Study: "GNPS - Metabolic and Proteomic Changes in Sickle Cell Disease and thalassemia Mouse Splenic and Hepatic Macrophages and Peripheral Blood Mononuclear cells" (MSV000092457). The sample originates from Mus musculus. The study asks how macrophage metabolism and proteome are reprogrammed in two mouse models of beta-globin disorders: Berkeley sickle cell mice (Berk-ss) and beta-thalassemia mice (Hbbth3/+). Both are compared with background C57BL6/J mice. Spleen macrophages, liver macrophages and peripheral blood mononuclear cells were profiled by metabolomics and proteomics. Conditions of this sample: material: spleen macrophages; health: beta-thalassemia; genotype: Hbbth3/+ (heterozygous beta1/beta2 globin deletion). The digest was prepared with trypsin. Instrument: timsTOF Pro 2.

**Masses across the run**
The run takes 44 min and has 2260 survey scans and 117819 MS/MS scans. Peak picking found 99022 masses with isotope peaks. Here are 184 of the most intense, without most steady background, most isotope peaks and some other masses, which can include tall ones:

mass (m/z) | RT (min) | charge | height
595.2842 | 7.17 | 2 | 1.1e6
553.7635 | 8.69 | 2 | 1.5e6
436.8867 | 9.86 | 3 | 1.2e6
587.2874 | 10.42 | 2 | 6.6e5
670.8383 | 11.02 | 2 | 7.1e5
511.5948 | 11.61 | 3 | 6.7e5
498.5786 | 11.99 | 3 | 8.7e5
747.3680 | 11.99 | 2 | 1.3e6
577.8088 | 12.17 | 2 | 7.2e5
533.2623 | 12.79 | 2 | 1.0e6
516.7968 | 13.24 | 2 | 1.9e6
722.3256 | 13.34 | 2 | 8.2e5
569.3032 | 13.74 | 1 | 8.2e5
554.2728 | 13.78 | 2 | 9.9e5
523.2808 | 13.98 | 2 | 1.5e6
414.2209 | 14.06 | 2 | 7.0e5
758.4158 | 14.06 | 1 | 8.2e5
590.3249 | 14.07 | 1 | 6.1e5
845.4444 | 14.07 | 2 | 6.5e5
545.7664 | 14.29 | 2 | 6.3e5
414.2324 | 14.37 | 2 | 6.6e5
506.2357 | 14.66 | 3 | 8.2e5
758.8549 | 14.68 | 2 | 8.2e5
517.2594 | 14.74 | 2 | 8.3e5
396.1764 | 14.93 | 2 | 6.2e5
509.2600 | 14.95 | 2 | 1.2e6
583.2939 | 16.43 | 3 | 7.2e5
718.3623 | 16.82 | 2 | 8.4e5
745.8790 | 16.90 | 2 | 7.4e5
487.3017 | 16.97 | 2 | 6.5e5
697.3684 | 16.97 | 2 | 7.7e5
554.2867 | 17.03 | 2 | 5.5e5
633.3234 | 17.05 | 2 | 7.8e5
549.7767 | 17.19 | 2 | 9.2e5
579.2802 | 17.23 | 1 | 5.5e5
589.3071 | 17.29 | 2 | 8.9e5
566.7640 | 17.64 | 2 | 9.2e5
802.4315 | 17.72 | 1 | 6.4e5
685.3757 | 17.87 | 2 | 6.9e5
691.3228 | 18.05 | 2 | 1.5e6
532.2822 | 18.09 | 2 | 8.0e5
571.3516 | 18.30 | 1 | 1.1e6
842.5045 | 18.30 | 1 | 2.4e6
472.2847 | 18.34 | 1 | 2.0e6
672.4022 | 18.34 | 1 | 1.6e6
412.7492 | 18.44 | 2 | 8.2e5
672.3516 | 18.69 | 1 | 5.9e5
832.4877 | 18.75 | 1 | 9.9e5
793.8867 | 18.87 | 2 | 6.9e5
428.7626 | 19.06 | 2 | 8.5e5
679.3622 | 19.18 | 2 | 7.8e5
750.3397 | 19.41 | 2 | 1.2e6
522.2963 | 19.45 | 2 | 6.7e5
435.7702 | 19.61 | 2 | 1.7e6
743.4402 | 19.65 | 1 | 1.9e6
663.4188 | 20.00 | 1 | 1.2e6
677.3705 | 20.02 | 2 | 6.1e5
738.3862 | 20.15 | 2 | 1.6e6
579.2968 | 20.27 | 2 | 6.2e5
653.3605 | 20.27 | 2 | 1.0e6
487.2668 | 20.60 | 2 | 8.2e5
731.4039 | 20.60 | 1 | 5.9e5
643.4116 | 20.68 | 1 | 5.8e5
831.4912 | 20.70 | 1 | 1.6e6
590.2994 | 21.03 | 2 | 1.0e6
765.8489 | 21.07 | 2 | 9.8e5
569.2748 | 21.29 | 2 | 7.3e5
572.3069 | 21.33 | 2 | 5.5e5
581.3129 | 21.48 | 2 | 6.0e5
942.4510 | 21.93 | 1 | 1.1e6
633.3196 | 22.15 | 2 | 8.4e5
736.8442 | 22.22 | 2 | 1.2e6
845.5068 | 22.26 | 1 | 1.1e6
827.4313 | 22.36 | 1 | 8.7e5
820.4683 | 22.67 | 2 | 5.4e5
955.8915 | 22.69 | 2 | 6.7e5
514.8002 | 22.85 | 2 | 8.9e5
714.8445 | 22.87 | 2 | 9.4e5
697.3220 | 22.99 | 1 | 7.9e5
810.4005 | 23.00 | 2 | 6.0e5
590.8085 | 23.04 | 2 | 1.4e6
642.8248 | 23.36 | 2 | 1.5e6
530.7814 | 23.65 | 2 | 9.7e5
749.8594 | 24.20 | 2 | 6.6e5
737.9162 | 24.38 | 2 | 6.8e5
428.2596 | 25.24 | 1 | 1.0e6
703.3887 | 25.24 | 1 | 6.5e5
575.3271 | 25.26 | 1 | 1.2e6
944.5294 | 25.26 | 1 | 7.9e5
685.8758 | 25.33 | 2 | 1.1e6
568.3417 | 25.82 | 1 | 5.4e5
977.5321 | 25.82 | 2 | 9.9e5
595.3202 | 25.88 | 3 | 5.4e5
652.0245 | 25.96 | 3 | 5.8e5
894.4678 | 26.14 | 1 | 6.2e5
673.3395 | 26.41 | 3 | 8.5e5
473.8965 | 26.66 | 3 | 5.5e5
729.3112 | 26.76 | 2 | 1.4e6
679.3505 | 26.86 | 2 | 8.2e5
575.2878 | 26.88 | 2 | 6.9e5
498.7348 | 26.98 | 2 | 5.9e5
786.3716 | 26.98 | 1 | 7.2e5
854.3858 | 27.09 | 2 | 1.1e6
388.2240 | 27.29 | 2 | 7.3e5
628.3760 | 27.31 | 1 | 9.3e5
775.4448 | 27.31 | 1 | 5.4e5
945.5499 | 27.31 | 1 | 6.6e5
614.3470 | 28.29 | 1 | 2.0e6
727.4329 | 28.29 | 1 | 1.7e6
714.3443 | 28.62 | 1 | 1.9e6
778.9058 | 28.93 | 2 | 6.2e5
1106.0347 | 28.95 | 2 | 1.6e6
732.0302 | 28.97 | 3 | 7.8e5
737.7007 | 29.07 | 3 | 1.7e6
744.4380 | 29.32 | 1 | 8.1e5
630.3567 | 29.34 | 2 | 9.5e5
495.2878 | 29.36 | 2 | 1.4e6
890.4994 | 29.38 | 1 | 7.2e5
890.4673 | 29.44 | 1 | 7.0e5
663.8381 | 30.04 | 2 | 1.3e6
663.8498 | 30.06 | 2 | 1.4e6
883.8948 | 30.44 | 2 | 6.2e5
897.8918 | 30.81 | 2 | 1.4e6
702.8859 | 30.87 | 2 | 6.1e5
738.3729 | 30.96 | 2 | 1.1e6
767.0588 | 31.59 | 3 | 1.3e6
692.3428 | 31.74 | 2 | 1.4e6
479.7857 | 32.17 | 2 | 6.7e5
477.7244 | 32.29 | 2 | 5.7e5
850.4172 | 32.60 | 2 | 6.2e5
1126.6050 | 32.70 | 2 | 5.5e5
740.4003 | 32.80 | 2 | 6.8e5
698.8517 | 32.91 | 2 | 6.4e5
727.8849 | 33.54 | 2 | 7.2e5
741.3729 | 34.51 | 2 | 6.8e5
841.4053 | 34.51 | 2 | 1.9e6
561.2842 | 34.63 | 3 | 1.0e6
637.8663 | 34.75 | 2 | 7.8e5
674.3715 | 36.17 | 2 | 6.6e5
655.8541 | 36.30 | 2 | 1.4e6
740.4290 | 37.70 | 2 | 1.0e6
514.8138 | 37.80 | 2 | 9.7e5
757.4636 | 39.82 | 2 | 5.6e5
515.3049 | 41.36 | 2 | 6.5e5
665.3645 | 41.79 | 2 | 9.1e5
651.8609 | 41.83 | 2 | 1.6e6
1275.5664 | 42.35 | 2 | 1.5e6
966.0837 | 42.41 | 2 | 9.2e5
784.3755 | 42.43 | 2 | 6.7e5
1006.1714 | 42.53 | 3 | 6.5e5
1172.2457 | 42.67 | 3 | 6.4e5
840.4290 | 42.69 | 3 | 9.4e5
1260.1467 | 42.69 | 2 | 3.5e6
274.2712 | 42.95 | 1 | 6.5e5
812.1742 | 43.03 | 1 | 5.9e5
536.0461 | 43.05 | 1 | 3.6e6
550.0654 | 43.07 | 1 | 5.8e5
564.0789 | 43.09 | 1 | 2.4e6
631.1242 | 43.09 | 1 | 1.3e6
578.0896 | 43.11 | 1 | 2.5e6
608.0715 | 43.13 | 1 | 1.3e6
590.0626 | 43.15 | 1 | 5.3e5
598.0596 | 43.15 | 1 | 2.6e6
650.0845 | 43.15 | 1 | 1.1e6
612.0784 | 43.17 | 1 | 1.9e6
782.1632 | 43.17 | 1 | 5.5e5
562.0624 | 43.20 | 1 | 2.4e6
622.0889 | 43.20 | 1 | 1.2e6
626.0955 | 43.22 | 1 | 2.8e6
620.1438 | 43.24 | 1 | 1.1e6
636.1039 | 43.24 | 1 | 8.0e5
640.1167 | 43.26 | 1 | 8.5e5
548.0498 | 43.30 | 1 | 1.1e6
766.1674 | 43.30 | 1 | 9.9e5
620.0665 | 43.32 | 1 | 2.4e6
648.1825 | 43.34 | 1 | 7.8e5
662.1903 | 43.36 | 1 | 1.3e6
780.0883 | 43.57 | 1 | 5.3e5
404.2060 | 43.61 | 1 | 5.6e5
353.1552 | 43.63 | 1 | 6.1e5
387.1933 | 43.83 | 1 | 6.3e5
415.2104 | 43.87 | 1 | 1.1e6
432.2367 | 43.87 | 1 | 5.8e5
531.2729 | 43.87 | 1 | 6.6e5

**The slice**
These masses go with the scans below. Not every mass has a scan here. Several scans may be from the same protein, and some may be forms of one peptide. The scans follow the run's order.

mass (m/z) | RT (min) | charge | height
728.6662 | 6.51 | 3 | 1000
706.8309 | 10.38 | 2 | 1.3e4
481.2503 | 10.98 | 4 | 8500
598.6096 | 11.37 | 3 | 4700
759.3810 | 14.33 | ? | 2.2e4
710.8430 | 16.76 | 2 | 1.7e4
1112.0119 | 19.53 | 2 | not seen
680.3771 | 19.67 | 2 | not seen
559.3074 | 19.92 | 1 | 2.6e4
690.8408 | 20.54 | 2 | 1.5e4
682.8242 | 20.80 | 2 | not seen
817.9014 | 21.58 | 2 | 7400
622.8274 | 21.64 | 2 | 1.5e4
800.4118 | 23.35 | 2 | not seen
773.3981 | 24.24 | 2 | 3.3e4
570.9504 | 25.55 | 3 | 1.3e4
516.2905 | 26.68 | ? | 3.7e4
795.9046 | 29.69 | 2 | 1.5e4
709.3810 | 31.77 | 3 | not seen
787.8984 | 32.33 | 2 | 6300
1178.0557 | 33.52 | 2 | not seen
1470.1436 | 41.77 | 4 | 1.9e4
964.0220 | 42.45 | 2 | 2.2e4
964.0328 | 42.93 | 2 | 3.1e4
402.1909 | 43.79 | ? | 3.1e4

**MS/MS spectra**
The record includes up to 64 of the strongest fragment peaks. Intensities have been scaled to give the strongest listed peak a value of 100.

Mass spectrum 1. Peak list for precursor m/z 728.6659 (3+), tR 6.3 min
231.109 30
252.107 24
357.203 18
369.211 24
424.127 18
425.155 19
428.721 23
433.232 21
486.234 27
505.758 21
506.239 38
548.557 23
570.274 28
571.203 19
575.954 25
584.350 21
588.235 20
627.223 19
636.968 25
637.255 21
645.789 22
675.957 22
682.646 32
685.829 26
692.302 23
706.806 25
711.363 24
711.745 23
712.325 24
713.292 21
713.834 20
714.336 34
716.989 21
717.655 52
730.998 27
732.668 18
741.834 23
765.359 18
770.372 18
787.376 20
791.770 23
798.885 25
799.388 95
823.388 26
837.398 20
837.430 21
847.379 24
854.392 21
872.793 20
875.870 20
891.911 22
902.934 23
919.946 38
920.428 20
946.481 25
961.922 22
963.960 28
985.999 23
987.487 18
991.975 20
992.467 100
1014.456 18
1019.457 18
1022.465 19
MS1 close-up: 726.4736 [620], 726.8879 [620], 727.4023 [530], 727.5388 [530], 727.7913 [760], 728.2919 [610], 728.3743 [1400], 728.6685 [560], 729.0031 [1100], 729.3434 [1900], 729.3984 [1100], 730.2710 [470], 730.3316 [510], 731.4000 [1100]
Best candidate: NSGSNQGLGGASGSHTHTTTANK
How sure: 90%
From: SH3 domain-binding protein 1 (Sh3bp1, P55194)
Explained peaks:
ion	m/z
a3	231.109
y9 2+	505.758
b6-NH3	571.203
b6	588.235
b16 2+	706.806
y15 2+	713.834
y15 2+ isotope	714.336
y16 2+	770.372
y17 2+	798.885
b10-H2O	854.392
y19 2+	919.946
y21 2+	991.975
b22 2+	1019.457

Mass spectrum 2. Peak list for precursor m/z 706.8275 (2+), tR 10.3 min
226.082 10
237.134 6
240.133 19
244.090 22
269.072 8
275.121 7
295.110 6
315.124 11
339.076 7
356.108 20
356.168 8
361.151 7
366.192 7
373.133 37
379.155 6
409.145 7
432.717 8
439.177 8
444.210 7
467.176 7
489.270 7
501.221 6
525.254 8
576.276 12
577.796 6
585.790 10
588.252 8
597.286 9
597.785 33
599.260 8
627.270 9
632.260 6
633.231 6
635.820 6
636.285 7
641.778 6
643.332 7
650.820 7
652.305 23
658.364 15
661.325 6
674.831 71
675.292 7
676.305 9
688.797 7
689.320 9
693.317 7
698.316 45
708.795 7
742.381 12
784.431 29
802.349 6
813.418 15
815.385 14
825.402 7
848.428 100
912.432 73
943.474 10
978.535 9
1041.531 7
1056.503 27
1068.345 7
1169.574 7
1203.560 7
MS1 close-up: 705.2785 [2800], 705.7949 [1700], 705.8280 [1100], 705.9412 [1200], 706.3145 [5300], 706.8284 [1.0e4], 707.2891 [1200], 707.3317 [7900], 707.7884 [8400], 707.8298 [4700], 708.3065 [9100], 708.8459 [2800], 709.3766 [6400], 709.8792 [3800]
Best candidate: NEEKPVQM[+15.9949]M[+15.9949]FK
How sure: 99%
From: Serpin B6 (Serpinb6, Q60854)
Explained peaks:
ion	m/z
b2-H2O	226.082
b2	244.090
b3-NH3	356.108
b3	373.133
b4	501.221
y9-H2O 2+	576.276
y4	588.252
p-CH4SO 2+	674.831
p-NH3 2+	698.316
y6	815.385
b7	825.402
y7-CH4SO	848.428
y7	912.432
y9	1169.574
Probably mixed in: AFHNEAQVNPER, charge 2, m/z 706.33; its peaks: b3 356.168, b5 599.260, y6 742.381, y7 813.418, y9 1056.503

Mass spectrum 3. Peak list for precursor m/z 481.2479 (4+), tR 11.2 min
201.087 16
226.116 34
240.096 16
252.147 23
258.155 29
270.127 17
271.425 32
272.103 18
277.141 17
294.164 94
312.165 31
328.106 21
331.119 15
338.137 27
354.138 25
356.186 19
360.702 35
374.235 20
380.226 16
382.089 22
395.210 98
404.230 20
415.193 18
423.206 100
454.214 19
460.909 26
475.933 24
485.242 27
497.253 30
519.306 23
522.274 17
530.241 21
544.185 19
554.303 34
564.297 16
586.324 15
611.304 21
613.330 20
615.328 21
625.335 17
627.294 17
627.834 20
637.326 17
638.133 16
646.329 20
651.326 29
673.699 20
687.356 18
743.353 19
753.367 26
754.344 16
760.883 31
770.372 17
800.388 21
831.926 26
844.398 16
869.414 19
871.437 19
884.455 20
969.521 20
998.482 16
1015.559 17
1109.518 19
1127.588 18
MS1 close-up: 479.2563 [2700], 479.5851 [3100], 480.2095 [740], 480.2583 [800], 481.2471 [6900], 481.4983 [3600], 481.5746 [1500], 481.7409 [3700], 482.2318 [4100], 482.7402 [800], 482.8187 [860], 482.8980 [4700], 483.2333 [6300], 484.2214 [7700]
Best candidate: RHEVEQQNIREELNK
How sure: 99%
From: Serine/threonine-protein kinase TAO3 (Taok3, Q8BYC6)
Explained peaks:
ion	m/z
y4 2+	252.147
b2-NH3	277.141
b2	294.164
y3	374.235
a3	395.210
internal-REE	415.193
b3	423.206
b7 2+	454.214
b4	522.274
y10-NH3 2+	627.834
b10-NH3 2+	637.326
b5	651.326
y8	1015.559

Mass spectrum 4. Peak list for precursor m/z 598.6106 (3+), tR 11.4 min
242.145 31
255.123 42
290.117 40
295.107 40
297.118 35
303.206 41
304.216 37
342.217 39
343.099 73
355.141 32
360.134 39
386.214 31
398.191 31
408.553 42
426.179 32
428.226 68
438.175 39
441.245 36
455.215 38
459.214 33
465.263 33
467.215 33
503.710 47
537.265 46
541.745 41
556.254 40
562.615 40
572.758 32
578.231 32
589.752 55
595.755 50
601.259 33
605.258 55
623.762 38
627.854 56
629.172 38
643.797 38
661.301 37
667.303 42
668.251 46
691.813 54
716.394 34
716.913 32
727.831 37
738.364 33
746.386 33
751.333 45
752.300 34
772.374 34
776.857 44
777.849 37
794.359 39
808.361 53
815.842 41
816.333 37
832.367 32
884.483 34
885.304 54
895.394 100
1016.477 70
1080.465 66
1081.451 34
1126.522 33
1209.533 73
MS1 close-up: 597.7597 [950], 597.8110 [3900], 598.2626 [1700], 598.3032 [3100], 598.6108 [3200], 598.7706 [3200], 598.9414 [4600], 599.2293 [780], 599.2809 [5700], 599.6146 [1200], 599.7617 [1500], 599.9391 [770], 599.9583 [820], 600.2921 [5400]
Best candidate: LQAC[+57.0215]LQGQSGADM[+15.9949]DKR
How sure: 90%
From: SH3 domain-binding protein 1 (Sh3bp1, P55194)
Explained peaks:
ion	m/z
b4-H2O	455.215
y9-NH3 2+	503.710
y11-H2O 2+	595.755
y12 2+	661.301
y6	751.333
y14 2+	776.857
y7	808.361
y15-NH3 2+	832.367
y8	895.394
y10-CH4SO	1016.477
y10	1080.465

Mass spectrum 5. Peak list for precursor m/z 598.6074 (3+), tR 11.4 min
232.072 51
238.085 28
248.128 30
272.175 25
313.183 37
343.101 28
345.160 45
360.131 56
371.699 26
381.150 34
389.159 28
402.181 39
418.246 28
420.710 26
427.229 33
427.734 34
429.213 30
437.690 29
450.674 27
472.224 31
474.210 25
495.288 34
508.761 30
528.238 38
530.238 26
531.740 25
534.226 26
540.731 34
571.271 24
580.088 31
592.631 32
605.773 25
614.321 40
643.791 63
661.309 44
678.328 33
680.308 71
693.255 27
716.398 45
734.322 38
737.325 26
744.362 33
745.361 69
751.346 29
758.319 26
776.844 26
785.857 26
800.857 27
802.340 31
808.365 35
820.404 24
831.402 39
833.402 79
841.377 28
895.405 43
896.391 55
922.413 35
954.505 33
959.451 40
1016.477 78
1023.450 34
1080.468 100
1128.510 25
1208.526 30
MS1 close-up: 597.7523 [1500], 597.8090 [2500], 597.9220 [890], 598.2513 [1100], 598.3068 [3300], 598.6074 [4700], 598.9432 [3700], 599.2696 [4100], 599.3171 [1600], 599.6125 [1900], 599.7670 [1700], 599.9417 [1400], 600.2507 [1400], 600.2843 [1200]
The same precursor as scan 4 and at about the same time. The peaks in common include scan 4's y6, y7, y8, y10, y12 2+ and y14 2+.
Best candidate: LQAC[+57.0215]LQGQSGADM[+15.9949]DKR
How sure: 99%
From: SH3 domain-binding protein 1 (Sh3bp1, P55194)
Explained peaks:
ion	m/z
b3	313.183
internal-AC[+57.0215]L	345.160
internal-QAC[+57.0215]	360.131
internal-C[+57.0215]LQ	402.181
y3	418.246
internal-LQGQ	427.229
y10-H2O 2+	531.740
y10 2+	540.731
y12 2+	661.309
y5	680.308
y6-NH3	734.322
y7-CH4SO	744.362
y6	751.346
y14 2+	776.844
y7	808.365
y8	895.405
y9-CH4SO	959.451
y10-CH4SO	1016.477
y9	1023.450
y10	1080.468
y11	1208.526

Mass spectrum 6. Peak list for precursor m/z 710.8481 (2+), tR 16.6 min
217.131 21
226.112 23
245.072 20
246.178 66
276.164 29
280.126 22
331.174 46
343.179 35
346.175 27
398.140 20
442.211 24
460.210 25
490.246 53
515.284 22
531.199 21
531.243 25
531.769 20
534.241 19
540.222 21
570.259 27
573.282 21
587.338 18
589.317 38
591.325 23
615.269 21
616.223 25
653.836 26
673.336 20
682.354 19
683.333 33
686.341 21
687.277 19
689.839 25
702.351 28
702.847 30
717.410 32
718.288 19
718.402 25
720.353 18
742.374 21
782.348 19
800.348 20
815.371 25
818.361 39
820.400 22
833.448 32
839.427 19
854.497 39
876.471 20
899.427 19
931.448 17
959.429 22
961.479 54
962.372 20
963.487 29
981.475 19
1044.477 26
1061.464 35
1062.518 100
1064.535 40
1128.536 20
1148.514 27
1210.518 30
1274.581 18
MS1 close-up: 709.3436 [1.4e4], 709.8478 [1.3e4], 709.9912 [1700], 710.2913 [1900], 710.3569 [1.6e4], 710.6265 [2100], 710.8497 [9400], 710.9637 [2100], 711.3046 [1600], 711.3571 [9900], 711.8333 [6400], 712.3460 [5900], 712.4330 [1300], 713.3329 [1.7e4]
Best candidate: GGPFTEDKVEDVK
How sure: 99%
From: Solute carrier family 15 member 4 (Slc15a4, Q91W98)
Explained peaks:
ion	m/z
y2	246.178
internal-PFT	346.175
b5-H2O	442.211
b5	460.210
y4	490.246
y9 2+	531.769
y5	589.317
y11 2+	653.836
y12-H2O 2+	673.336
y12 2+	682.354
p-NH3 2+	702.351
p-NH3 2+ isotope	702.847
y6	717.410
b8-NH3	815.371
b9	931.448
y8	961.479
y9	1062.518
b12	1274.581

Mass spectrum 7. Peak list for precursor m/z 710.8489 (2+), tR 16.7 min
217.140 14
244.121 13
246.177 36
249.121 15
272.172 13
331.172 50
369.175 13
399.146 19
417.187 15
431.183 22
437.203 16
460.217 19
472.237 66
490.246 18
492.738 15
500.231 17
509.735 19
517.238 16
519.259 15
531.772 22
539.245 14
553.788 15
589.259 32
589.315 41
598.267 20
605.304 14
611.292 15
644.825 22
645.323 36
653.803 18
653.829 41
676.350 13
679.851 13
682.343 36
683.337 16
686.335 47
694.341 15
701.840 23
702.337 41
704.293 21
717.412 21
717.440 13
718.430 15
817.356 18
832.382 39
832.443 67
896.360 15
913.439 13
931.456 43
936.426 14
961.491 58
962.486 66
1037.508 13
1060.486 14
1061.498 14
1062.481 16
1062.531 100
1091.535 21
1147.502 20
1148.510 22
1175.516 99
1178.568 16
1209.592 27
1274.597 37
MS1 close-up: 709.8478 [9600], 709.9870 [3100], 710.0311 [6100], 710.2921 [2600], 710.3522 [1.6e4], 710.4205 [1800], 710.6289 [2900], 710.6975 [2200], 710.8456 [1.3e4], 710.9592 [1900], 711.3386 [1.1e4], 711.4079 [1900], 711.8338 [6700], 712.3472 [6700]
Same precursor as scan 6 and at about the same time. Recurring here: scan 6's y4, y5, y6, y8, y9, y9 2+, y11 2+ and y12 2+.
Best candidate: GGPFTEDKVEDVK
How sure: 99%
From: Solute carrier family 15 member 4 (Slc15a4, Q91W98)
Explained peaks:
ion	m/z
y2	246.177
internal-FT	249.121
b5	460.217
y4-H2O	472.237
y4	490.246
y9 2+	531.772
b6	589.259
y5	589.315
y10 2+	605.304
y11-H2O 2+	644.825
y11-NH3 2+	645.323
y11 2+	653.829
y12 2+	682.343
p-H2O 2+	701.840
p-NH3 2+	702.337
b7	704.293
y6	717.412
b8	832.382
y7	832.443
b9-H2O	913.439
b9	931.456
y8	961.491
y8 isotope	962.486
b10	1060.486
b10 isotope	1061.498
y9	1062.531
b11	1175.516
y10	1209.592
b12	1274.597

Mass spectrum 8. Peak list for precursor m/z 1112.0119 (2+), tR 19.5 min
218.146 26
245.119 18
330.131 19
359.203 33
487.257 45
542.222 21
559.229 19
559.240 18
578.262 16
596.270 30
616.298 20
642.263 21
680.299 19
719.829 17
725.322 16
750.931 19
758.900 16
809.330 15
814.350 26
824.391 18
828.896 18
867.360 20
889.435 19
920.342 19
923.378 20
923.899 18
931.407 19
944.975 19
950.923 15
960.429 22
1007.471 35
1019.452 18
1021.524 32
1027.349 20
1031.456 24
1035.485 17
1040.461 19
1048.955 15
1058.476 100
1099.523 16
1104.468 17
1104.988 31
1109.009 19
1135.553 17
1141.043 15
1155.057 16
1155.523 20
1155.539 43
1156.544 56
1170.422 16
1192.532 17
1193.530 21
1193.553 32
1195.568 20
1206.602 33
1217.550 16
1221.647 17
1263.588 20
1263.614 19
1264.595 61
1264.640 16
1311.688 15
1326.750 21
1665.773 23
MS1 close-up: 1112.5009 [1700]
Best candidate: EAEASATTAQAGGADYLEQPSR
How sure: 90%
From: Ubiquitin carboxyl-terminal hydrolase 25 (Usp25, P57080)
Explained peaks:
ion	m/z
b3	330.131
y3	359.203
y4	487.257
b6	559.240
y5	616.298
b7-H2O	642.263
b9-H2O	814.350
y16-NH3 2+	824.391
b10	960.429
y8	1007.471
b11	1031.456
y10	1135.553
y12	1263.588

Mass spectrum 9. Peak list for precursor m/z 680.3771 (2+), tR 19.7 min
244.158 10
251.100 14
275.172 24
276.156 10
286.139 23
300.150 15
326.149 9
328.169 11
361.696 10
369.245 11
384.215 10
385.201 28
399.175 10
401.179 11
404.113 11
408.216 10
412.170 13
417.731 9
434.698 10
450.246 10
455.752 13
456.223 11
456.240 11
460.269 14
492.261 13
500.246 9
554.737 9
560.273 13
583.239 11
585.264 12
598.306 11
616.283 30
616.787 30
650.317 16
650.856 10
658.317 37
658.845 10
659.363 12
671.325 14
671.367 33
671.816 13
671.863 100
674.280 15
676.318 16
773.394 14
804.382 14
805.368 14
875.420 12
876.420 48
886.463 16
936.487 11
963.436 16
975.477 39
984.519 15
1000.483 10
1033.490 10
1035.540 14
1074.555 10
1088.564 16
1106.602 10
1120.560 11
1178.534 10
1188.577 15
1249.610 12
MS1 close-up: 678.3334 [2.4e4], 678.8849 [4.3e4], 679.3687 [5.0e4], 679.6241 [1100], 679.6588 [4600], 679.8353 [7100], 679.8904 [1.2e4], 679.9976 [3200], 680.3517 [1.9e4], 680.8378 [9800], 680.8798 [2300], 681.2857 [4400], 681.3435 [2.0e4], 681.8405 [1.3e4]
Best candidate: RPAVSAASAVFAGR
How sure: 90%
From: Solute carrier family 15 member 4 (Slc15a4, Q91W98)
Explained peaks:
ion	m/z
b8-H2O 2+	361.696
y4	450.246
b10 2+	455.752
p-H2O 2+	671.367
p-NH3 2+	671.863
y10	936.487
y11	1035.540
y12-H2O	1088.564
y12	1106.602

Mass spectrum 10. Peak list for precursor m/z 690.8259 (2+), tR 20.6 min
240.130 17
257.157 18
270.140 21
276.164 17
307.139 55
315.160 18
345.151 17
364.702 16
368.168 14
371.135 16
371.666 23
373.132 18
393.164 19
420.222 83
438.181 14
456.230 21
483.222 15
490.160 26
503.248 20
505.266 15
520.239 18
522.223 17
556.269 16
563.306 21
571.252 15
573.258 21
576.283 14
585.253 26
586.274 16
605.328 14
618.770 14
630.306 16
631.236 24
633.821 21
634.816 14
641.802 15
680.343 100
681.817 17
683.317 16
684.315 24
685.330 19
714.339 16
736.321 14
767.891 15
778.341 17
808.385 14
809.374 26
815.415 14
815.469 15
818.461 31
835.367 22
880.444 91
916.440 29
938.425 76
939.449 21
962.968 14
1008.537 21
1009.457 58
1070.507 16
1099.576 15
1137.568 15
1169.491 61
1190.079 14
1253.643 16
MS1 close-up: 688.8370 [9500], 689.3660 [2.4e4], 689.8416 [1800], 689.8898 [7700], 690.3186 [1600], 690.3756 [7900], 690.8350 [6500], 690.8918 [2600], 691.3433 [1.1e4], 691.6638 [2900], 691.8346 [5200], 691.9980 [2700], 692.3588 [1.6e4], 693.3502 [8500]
Relative to scan 2, the neutral mass is about 32.00 Da lighter. Recurring here: scan 2's b3. Moved by the same mass: scan 2's y7 to 880.444, y9 to 1137.568.
Best candidate: NEEKPVQMMFK
How sure: 90%
From: Serpin B6 (Serpinb6, Q60854)
Explained peaks:
ion	m/z
b3	373.132
internal-PVQM	456.230
b4-H2O	483.222
y4	556.269
y10 2+	633.821
p-H2O 2+	681.817
y5	684.315
b7-NH3	808.385
y7	880.444
b8-H2O	938.425
y8	1008.537
y9	1137.568

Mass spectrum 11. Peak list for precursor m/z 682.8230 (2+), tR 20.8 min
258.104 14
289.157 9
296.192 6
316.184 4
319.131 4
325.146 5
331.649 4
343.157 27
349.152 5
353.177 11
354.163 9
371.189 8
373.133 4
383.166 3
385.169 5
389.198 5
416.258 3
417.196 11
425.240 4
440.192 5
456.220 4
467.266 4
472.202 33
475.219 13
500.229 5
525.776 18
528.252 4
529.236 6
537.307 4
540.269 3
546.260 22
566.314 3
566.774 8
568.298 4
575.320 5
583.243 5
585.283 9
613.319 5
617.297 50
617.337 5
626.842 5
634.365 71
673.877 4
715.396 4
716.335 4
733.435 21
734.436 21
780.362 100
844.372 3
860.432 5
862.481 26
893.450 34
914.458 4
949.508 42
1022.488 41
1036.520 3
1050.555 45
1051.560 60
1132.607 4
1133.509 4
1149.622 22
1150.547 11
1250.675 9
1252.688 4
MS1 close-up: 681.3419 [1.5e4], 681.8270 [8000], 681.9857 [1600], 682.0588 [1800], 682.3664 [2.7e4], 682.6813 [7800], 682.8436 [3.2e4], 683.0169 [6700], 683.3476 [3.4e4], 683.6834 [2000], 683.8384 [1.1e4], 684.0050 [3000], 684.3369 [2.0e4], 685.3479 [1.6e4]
Best candidate: DVQELYAAGENR
How sure: 99%
From: Annexin A11 (Anxa11, P97384)
Explained peaks:
ion	m/z
y2	289.157
b3-H2O	325.146
b3	343.157
internal-QEL	371.189
b4	472.202
y4	475.219
y5-H2O	528.252
y5-NH3	529.236
y5	546.260
y10-H2O 2+	566.774
b5	585.283
y6	617.297
y7	780.362
y8	893.450
y9	1022.488
y10-NH3	1133.509
y10	1150.547
Probably mixed in: ITVTSEVPFSKR, charge 2, m/z 682.38; its peaks: y5 634.365, y6 733.435, y8 949.508, y9 1050.555, y10 1149.622, y11 1250.675

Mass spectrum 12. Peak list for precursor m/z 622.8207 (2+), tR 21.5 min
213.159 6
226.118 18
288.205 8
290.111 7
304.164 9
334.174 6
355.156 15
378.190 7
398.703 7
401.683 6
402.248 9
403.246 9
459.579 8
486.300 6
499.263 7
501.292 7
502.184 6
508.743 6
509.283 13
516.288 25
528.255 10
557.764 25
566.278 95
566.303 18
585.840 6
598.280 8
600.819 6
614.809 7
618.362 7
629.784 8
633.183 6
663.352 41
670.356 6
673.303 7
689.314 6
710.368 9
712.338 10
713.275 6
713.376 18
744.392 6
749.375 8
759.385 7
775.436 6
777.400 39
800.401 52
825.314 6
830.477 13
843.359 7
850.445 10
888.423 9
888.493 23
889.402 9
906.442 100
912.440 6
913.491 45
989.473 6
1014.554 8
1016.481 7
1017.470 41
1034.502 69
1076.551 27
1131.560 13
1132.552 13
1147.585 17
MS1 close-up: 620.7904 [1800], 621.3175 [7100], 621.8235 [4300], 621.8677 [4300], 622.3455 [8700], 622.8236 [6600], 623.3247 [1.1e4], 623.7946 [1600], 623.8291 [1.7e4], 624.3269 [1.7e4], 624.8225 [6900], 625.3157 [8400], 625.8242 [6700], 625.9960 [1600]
Best candidate: LPQENFNNLR
How sure: 99%
From: SH3 domain-binding protein 1 (Sh3bp1, P55194)
Explained peaks:
ion	m/z
internal-PQ	226.118
y2	288.205
y3	402.248
y4-NH3	499.263
y8-H2O 2+	508.743
y4	516.288
y9-NH3 2+	557.764
y9 2+	566.278
y5	663.352
b6-NH3	712.338
y6	777.400
y7-H2O	888.423
y7-NH3	889.402
y7	906.442
y8-H2O	1016.481
y8-NH3	1017.470
y8	1034.502
y9	1131.560

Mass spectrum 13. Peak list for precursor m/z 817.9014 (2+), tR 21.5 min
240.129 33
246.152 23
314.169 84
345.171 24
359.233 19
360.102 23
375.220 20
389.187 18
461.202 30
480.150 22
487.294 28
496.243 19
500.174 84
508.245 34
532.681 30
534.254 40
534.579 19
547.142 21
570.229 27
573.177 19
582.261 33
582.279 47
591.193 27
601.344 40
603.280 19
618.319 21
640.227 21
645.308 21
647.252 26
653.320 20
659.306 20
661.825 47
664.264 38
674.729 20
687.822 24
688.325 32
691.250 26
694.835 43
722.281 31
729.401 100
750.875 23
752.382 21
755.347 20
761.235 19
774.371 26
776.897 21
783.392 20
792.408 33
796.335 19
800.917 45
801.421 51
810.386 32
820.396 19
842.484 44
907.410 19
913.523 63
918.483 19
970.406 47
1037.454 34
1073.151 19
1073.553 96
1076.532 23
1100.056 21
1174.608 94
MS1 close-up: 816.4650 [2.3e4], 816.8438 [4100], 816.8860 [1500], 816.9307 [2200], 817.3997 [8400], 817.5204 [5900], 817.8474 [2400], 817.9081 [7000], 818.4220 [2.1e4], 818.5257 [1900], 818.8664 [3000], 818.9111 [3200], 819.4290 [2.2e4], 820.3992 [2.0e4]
Best candidate: ALEM[+15.9949]TC[+57.0215]AIQNQLAR
How sure: 99%
From: SH3 domain-binding protein 1 (Sh3bp1, P55194)
Explained peaks:
ion	m/z
y2	246.152
b3	314.169
y3	359.233
b4	461.202
y4	487.294
y5	601.344
b6	722.281
y6	729.401
y7	842.484
y8	913.523
y9	1073.553
y10	1174.608

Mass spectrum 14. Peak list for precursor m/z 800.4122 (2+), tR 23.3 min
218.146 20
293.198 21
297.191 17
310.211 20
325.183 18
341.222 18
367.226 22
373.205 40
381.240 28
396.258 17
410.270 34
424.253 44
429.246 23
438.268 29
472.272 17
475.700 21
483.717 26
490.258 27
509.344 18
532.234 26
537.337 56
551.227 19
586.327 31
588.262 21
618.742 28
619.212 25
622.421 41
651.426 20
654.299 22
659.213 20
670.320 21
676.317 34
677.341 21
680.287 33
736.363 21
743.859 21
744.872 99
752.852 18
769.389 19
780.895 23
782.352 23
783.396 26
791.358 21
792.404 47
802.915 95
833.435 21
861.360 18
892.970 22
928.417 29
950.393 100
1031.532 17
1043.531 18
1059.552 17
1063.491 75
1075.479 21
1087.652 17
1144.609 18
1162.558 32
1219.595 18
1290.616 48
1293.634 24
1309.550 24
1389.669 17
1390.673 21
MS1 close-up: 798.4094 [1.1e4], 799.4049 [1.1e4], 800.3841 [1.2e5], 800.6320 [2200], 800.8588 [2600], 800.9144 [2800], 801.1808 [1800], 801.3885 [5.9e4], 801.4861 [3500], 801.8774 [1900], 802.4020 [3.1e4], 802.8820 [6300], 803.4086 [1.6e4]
Best candidate: LPVGAVINC[+57.0215]ADNTGAK
How sure: 99%
From: Large ribosomal subunit protein uL14 (Rpl23, P62830)
Explained peaks:
ion	m/z
y2	218.146
b3	310.211
internal-PVGA	325.183
b4	367.226
a5	410.270
internal-PVGAV	424.253
b5	438.268
y9 2+	475.700
y5	490.258
a6	509.344
b6	537.337
y6-NH3	588.262
y7	676.317
y15 2+	743.859
y9	950.393
y11	1162.558
y13	1290.616
y14	1389.669
y14 isotope	1390.673

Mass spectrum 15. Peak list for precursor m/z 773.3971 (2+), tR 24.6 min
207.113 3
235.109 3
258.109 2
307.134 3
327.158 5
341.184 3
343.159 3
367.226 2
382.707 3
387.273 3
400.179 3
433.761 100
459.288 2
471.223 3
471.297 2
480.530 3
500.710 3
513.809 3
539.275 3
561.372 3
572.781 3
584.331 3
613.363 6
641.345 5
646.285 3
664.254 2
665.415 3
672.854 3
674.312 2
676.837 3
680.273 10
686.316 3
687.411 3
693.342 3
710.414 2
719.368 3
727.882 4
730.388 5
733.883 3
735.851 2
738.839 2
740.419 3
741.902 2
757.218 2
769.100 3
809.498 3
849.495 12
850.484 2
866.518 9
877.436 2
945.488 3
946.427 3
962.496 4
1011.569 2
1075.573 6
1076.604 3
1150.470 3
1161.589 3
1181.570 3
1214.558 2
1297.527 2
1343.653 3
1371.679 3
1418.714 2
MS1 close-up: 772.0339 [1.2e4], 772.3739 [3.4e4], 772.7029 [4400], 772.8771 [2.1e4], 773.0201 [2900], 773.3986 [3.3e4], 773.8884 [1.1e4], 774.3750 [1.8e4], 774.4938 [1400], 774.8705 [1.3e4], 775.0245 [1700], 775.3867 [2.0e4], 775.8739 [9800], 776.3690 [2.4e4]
Best candidate: SFLC[+57.0215]GDPRPELVR
How sure: 90%
From: Solute carrier family 15 member 4 (Slc15a4, Q91W98)
Explained peaks:
ion	m/z
a2	207.113
b2	235.109
y3	387.273
y7 2+	433.761
y5	613.363
b6	680.273
y7-NH3	849.495
y7	866.518
y10-NH3	1181.570
b12	1371.679

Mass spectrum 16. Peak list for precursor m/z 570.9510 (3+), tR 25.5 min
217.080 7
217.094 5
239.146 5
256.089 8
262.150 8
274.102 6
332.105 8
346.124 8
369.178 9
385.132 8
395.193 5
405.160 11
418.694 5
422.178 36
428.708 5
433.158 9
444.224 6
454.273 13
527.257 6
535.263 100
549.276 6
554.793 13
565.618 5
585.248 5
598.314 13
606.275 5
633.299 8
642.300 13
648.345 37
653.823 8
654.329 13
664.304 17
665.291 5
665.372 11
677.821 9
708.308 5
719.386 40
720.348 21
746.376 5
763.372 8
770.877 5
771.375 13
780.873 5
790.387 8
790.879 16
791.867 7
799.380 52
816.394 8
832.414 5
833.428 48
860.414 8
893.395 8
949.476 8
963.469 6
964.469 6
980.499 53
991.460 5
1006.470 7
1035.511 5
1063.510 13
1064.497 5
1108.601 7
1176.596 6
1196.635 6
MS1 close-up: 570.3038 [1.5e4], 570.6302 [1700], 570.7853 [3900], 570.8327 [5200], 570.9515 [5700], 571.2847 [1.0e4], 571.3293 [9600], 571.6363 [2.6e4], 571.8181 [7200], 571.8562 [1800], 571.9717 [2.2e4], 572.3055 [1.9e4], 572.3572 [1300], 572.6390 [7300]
Best candidate: LGTDESKFNAILC[+57.0215]SR
How sure: 99%
From: Annexin A11 (Anxa11, P97384)
Explained peaks:
ion	m/z
internal-TD	217.080
y2	262.150
internal-GTD	274.102
internal-TDE	346.124
b4-H2O	369.178
y3-NH3	405.160
y3	422.178
internal-TDES	433.158
y4	535.263
y9 2+	554.793
b6-H2O	585.248
y10 2+	598.314
y5	648.345
y11-H2O 2+	653.823
y11-NH3 2+	654.329
y6	719.386
y12 2+	720.348
y13 2+	770.877
y14-H2O 2+	790.387
y14-NH3 2+	790.879
y14 2+	799.380
y7-NH3	816.394
y7	833.428
b8-H2O	860.414
y8-NH3	963.469
y8-NH3 isotope	964.469
y8	980.499
a10	1035.511
b10	1063.510
y9	1108.601
b11	1176.596

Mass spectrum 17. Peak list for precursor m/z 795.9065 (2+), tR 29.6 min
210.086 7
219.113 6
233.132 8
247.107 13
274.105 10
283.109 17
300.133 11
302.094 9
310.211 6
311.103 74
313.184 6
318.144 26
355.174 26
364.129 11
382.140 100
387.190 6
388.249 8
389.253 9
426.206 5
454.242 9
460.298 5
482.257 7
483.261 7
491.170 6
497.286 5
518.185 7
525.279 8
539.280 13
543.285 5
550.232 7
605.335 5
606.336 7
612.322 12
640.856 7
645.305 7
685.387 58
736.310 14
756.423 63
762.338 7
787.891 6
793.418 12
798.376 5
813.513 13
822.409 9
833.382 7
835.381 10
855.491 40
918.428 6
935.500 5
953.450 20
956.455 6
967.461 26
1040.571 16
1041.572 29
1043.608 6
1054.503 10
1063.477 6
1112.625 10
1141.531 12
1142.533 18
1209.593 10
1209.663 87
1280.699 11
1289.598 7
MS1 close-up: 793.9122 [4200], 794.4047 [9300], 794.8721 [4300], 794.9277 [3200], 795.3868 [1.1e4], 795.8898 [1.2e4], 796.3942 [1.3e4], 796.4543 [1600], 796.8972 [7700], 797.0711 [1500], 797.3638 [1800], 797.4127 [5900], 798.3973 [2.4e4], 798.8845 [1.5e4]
Best candidate: M[+15.9949]YAPAWVAPEALQK
How sure: 99%
From: Scaffold protein ILK (Ilk, O55222)
Explained peaks:
ion	m/z
b2-CH4SO	247.107
a2	283.109
b2	311.103
b3-CH4SO	318.144
internal-PAW	355.174
b3-H2O	364.129
b3	382.140
internal-PAWV	454.242
internal-PAWVA	525.279
internal-PEALQ	539.280
b5	550.232
y11 2+	605.335
y12 2+	640.856
y6	685.387
b6	736.310
y7	756.423
b7	835.381
y8	855.491
y9	1041.572
y11	1209.663
y12	1280.699
Probably mixed in: DGEFSTC[+57.0215]FTELQR, charge 2, m/z 795.35; its peaks: y6 793.418, y7 953.450, y8 1054.503, y9 1141.531

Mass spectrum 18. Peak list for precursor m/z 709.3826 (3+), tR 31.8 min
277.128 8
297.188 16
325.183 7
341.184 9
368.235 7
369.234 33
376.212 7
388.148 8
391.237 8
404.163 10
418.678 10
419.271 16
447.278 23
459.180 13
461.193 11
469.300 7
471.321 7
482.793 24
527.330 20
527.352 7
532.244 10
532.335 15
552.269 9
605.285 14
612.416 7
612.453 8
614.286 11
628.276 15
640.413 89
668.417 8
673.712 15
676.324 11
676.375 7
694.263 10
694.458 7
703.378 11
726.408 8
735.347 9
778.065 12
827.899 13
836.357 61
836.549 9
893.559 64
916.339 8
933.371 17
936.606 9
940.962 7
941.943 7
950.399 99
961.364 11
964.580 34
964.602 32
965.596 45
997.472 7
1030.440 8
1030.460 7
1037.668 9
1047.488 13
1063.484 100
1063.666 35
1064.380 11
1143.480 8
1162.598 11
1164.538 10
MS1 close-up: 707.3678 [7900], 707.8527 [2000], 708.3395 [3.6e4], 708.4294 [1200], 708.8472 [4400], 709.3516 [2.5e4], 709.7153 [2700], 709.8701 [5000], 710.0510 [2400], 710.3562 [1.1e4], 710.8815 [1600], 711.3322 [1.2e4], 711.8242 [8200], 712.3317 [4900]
Compared with scan 14, this peptide measures about 526.32 Da heavier. Shared peaks include that scan's y7 and y9. Moved by the same mass: that scan's b4 to 893.559 (b9 here), b5 to 964.602 (b10 here), b6 to 1063.666 (b11 here).
Best candidate: RISLGLPVGAVINC[+57.0215]ADNTGAK
How sure: 99%
From: Large ribosomal subunit protein uL14 (Rpl23, P62830)
Explained peaks:
ion	m/z
b7 2+	369.234
internal-DNTG	388.148
y8 2+	418.678
b9 2+	447.278
b10 2+	482.793
b5	527.330
y10 2+	532.244
b11 2+	532.335
y6	605.285
a6	612.416
b6	640.413
y7	676.324
p-H2O 3+	703.378
y15-NH3 2+	735.347
y8	836.357
b8	836.549
b9	893.559
y9-NH3	933.371
y9	950.399
b10	964.602
y10	1063.484
b11	1063.666

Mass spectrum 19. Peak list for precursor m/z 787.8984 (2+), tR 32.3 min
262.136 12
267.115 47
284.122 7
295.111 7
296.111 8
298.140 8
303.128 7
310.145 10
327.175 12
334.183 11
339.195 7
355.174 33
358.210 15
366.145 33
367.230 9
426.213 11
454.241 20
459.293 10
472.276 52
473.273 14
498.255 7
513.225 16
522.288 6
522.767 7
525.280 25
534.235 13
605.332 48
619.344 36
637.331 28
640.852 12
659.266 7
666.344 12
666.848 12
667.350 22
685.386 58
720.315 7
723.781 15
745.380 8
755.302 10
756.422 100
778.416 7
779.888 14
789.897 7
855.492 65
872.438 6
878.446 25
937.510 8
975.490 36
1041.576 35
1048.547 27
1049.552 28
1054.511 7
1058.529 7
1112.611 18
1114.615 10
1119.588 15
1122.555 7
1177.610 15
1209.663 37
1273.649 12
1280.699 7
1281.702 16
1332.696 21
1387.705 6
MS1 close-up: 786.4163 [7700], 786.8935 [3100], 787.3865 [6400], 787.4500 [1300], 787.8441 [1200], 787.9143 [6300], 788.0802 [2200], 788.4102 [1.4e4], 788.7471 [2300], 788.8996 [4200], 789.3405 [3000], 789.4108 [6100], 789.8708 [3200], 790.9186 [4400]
Compared with scan 17, the neutral mass is about 16.02 Da lighter. Shared peaks include that scan's y6, y7, y8, y9, y11, y11 2+, y12 and y12 2+.
Best candidate: MYAPAWVAPEALQK
How sure: 99%
From: Scaffold protein ILK (Ilk, O55222)
Explained peaks:
ion	m/z
a2	267.115
b2	295.111
internal-APE	298.140
internal-PAW	355.174
b3	366.145
internal-APAW	426.213
internal-PAWV	454.241
y4	459.293
internal-PAWVA	525.280
b5	534.235
y11 2+	605.332
y12 2+	640.852
y6	685.386
b6	720.315
y7	756.422
y8	855.492
y9	1041.576
y10	1112.611
y11	1209.663
y12	1280.699
Probably mixed in: STGGPGAGLC[+57.0215]VFPLDK, charge 2, m/z 788.39; its peaks: b4 303.128, y4 472.276, y5 619.344, y7 878.446, y9 1048.547, y10 1119.588, y14 1387.705

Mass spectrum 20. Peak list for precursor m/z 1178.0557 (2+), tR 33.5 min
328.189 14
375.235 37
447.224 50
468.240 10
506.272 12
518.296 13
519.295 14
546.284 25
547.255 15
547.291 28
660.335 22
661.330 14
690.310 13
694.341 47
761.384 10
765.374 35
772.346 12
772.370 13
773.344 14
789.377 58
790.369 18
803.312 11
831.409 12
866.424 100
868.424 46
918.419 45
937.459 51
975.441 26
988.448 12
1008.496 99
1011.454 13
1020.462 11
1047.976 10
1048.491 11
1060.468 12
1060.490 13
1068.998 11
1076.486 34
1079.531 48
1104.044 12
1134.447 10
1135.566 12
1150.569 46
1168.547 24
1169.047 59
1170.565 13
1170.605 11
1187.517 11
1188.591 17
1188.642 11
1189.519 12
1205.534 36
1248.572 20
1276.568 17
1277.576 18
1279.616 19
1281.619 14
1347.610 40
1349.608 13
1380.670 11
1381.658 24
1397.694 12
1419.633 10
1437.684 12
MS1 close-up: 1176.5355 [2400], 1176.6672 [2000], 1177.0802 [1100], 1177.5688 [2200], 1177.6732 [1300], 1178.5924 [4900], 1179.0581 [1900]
Best candidate: AFVEVNEEGTEAAAATAGMMTVR
How sure: 99%
From: Serpin B6 (Serpinb6, Q60854)
Explained peaks:
ion	m/z
internal-VEV	328.189
y3	375.235
b4	447.224
y4	506.272
b6	660.335
y6	694.341
a7	761.384
y7	765.374
b7-NH3	772.346
b7	789.377
y8	866.424
b8	918.419
y9	937.459
b9	975.441
y10	1008.496
a10	1048.491
y21-NH3 2+	1060.490
y21 2+	1068.998
b10	1076.486
y11	1079.531
y12	1150.569
p-H2O 2+	1169.047
b11-H2O	1187.517
b11	1205.534
a12	1248.572
b12	1276.568
b12 isotope	1277.576
y13	1279.616
b13	1347.610
y14	1380.670
y15	1437.684

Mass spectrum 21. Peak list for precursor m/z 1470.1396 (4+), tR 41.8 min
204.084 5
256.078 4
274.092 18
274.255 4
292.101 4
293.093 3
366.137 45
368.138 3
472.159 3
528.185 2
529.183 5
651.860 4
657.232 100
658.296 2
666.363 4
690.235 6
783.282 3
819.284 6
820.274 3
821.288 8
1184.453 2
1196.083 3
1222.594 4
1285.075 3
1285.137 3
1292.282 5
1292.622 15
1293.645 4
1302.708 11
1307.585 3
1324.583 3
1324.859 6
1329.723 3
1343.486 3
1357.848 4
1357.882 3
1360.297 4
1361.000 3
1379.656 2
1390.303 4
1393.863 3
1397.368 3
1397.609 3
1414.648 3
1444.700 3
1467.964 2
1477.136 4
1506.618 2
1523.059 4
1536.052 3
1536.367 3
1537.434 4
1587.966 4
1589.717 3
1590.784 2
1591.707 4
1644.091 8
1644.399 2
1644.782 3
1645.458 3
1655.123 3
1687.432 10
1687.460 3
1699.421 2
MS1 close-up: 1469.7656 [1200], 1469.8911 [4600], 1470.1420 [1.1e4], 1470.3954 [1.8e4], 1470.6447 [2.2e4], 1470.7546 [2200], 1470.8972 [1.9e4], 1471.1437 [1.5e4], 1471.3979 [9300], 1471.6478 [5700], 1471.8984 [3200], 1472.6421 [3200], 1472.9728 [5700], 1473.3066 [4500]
Best candidate: no peptide assigned

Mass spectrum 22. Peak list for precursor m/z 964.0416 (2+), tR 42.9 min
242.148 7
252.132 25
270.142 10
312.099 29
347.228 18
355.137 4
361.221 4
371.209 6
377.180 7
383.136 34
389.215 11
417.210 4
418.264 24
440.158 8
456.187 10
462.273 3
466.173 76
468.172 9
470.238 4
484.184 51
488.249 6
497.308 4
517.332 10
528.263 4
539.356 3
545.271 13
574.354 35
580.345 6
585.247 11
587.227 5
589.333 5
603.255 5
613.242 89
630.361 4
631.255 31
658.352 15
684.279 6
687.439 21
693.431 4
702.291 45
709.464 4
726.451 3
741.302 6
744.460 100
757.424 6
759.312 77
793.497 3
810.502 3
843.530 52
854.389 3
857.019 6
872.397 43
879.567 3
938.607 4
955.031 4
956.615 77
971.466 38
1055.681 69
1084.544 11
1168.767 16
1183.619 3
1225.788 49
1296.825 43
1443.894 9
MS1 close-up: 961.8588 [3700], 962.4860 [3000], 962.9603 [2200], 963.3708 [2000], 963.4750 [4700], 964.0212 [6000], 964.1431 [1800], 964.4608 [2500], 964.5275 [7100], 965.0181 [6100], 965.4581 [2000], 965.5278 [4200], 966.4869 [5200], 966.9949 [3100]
Best candidate: C[+39.9949]APATFAGLVLVGLGVATVK
How sure: 75%
From: Solute carrier family 15 member 4 (Slc15a4, Q91W98), if the peptide is right
Explained peaks:
ion	m/z
internal-AGL	242.148
internal-PAT-H2O	252.132
internal-PAT	270.142
b3	312.099
y3	347.228
internal-TFAG	377.180
b4	383.136
internal-PATF	417.210
y4	418.264
b5-H2O	466.173
b5	484.184
internal-PATFA	488.249
y5	517.332
internal-PATFAG	545.271
y6	574.354
a6	603.255
b6-H2O	613.242
b6	631.255
b7-H2O	684.279
y7	687.439
b7	702.291
y8-H2O	726.451
b8-H2O	741.302
y8	744.460
b8	759.312
y9	843.530
b9-H2O	854.389
y18 2+	857.019
b9	872.397
y10-H2O	938.607
p-H2O 2+	955.031
y10	956.615
b10	971.466
y11	1055.681
b11	1084.544
y12	1168.767
b12	1183.619
y13	1225.788
y14	1296.825
y15	1443.894

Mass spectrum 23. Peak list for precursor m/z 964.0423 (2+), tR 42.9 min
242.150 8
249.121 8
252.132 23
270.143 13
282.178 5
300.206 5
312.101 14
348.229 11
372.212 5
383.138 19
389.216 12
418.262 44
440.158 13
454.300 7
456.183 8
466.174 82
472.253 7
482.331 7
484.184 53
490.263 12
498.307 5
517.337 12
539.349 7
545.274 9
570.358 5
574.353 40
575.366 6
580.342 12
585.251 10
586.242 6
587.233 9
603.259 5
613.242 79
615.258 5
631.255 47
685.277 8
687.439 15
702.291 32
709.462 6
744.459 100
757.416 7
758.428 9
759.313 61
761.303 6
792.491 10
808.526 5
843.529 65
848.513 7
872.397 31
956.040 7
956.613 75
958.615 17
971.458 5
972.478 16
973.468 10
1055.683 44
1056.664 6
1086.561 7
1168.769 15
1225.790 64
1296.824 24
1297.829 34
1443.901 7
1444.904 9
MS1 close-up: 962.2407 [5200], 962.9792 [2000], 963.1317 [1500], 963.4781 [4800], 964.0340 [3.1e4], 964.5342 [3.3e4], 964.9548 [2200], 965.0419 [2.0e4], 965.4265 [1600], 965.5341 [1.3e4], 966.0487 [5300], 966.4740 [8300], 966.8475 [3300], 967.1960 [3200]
Best candidate: C[+39.9949]APATFAGLVLVGLGVATVK
How sure: 70%
From: Solute carrier family 15 member 4 (Slc15a4, Q91W98), if the peptide is right
Explained peaks:
ion	m/z
internal-AGL	242.150
internal-TF	249.121
internal-PAT-H2O	252.132
internal-PAT	270.143
b3	312.101
b4	383.138
internal-FAGL	389.216
y4	418.262
b5-H2O	466.174
b5	484.184
y5	517.337
internal-PATFAG	545.274
y6	574.353
a6	603.259
b6-H2O	613.242
b6	631.255
y7	687.439
b7	702.291
y8	744.459
b8	759.313
y9	843.529
y18-NH3 2+	848.513
b9	872.397
y10	956.613
b10	971.458
y11	1055.683
y12	1168.769
y13	1225.790
y14	1296.824
y14 isotope	1297.829
y15	1443.901
y15 isotope	1444.904

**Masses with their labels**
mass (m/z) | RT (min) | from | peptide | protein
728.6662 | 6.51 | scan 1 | NSGSNQGLGGASGSHTHTTTANK | Sh3bp1
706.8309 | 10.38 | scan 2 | NEEKPVQM[+15.9949]M[+15.9949]FK | Serpinb6
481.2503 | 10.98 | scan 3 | RHEVEQQNIREELNK | Taok3
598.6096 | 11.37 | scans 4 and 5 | LQAC[+57.0215]LQGQSGADM[+15.9949]DKR | Sh3bp1
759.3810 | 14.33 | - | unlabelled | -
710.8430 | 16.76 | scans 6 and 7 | GGPFTEDKVEDVK | Slc15a4
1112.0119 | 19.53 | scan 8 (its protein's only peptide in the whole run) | EAEASATTAQAGGADYLEQPSR | Usp25 (rests on one peptide)
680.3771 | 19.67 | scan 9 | RPAVSAASAVFAGR | Slc15a4
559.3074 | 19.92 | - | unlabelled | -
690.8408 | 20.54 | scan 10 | NEEKPVQMMFK | Serpinb6
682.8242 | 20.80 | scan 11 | DVQELYAAGENR | Anxa11
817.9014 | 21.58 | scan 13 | ALEM[+15.9949]TC[+57.0215]AIQNQLAR | Sh3bp1
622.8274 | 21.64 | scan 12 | LPQENFNNLR | Sh3bp1
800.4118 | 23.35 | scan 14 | LPVGAVINC[+57.0215]ADNTGAK | Rpl23
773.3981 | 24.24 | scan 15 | SFLC[+57.0215]GDPRPELVR | Slc15a4
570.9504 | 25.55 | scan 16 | LGTDESKFNAILC[+57.0215]SR | Anxa11
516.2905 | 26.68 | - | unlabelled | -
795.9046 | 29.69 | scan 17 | M[+15.9949]YAPAWVAPEALQK | Ilk
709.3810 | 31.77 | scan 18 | RISLGLPVGAVINC[+57.0215]ADNTGAK | Rpl23
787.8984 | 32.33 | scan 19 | MYAPAWVAPEALQK | Ilk
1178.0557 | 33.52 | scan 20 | AFVEVNEEGTEAAAATAGMMTVR | Serpinb6
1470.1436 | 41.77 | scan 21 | unlabelled | -
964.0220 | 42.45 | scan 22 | C[+39.9949]APATFAGLVLVGLGVATVK (uncertain) | Slc15a4, if the peptide is right
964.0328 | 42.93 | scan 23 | C[+39.9949]APATFAGLVLVGLGVATVK (uncertain) | Slc15a4, if the peptide is right
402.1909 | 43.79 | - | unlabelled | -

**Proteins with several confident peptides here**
- Scans 1, 4, 5, 12 and 13: 4 peptides of SH3 domain-binding protein 1 (Sh3bp1, P55194). These scans cover residues 53-68, 97-110, 165-187 and 391-400 of its 680 residues.
- Scans 2, 10 and 20: 2 peptides of Serpin B6 (Serpinb6, Q60854). These scans cover residues 194-204 and 321-343 of its 378 residues.
- Scans 6, 7, 9 and 15: 3 peptides of Solute carrier family 15 member 4 (Slc15a4, Q91W98). These scans cover residues 13-26, 123-135 and 305-317 of its 574 residues. Scans 22 and 23 may belong here too.
- Scans 11 and 16: 2 peptides of Annexin A11 (Anxa11, P97384). These scans cover residues 358-384 of its 503 residues.
- Scans 14 and 18: 2 peptides of Large ribosomal subunit protein uL14 (Rpl23, P62830). These scans cover residues 15-35 of its 140 residues.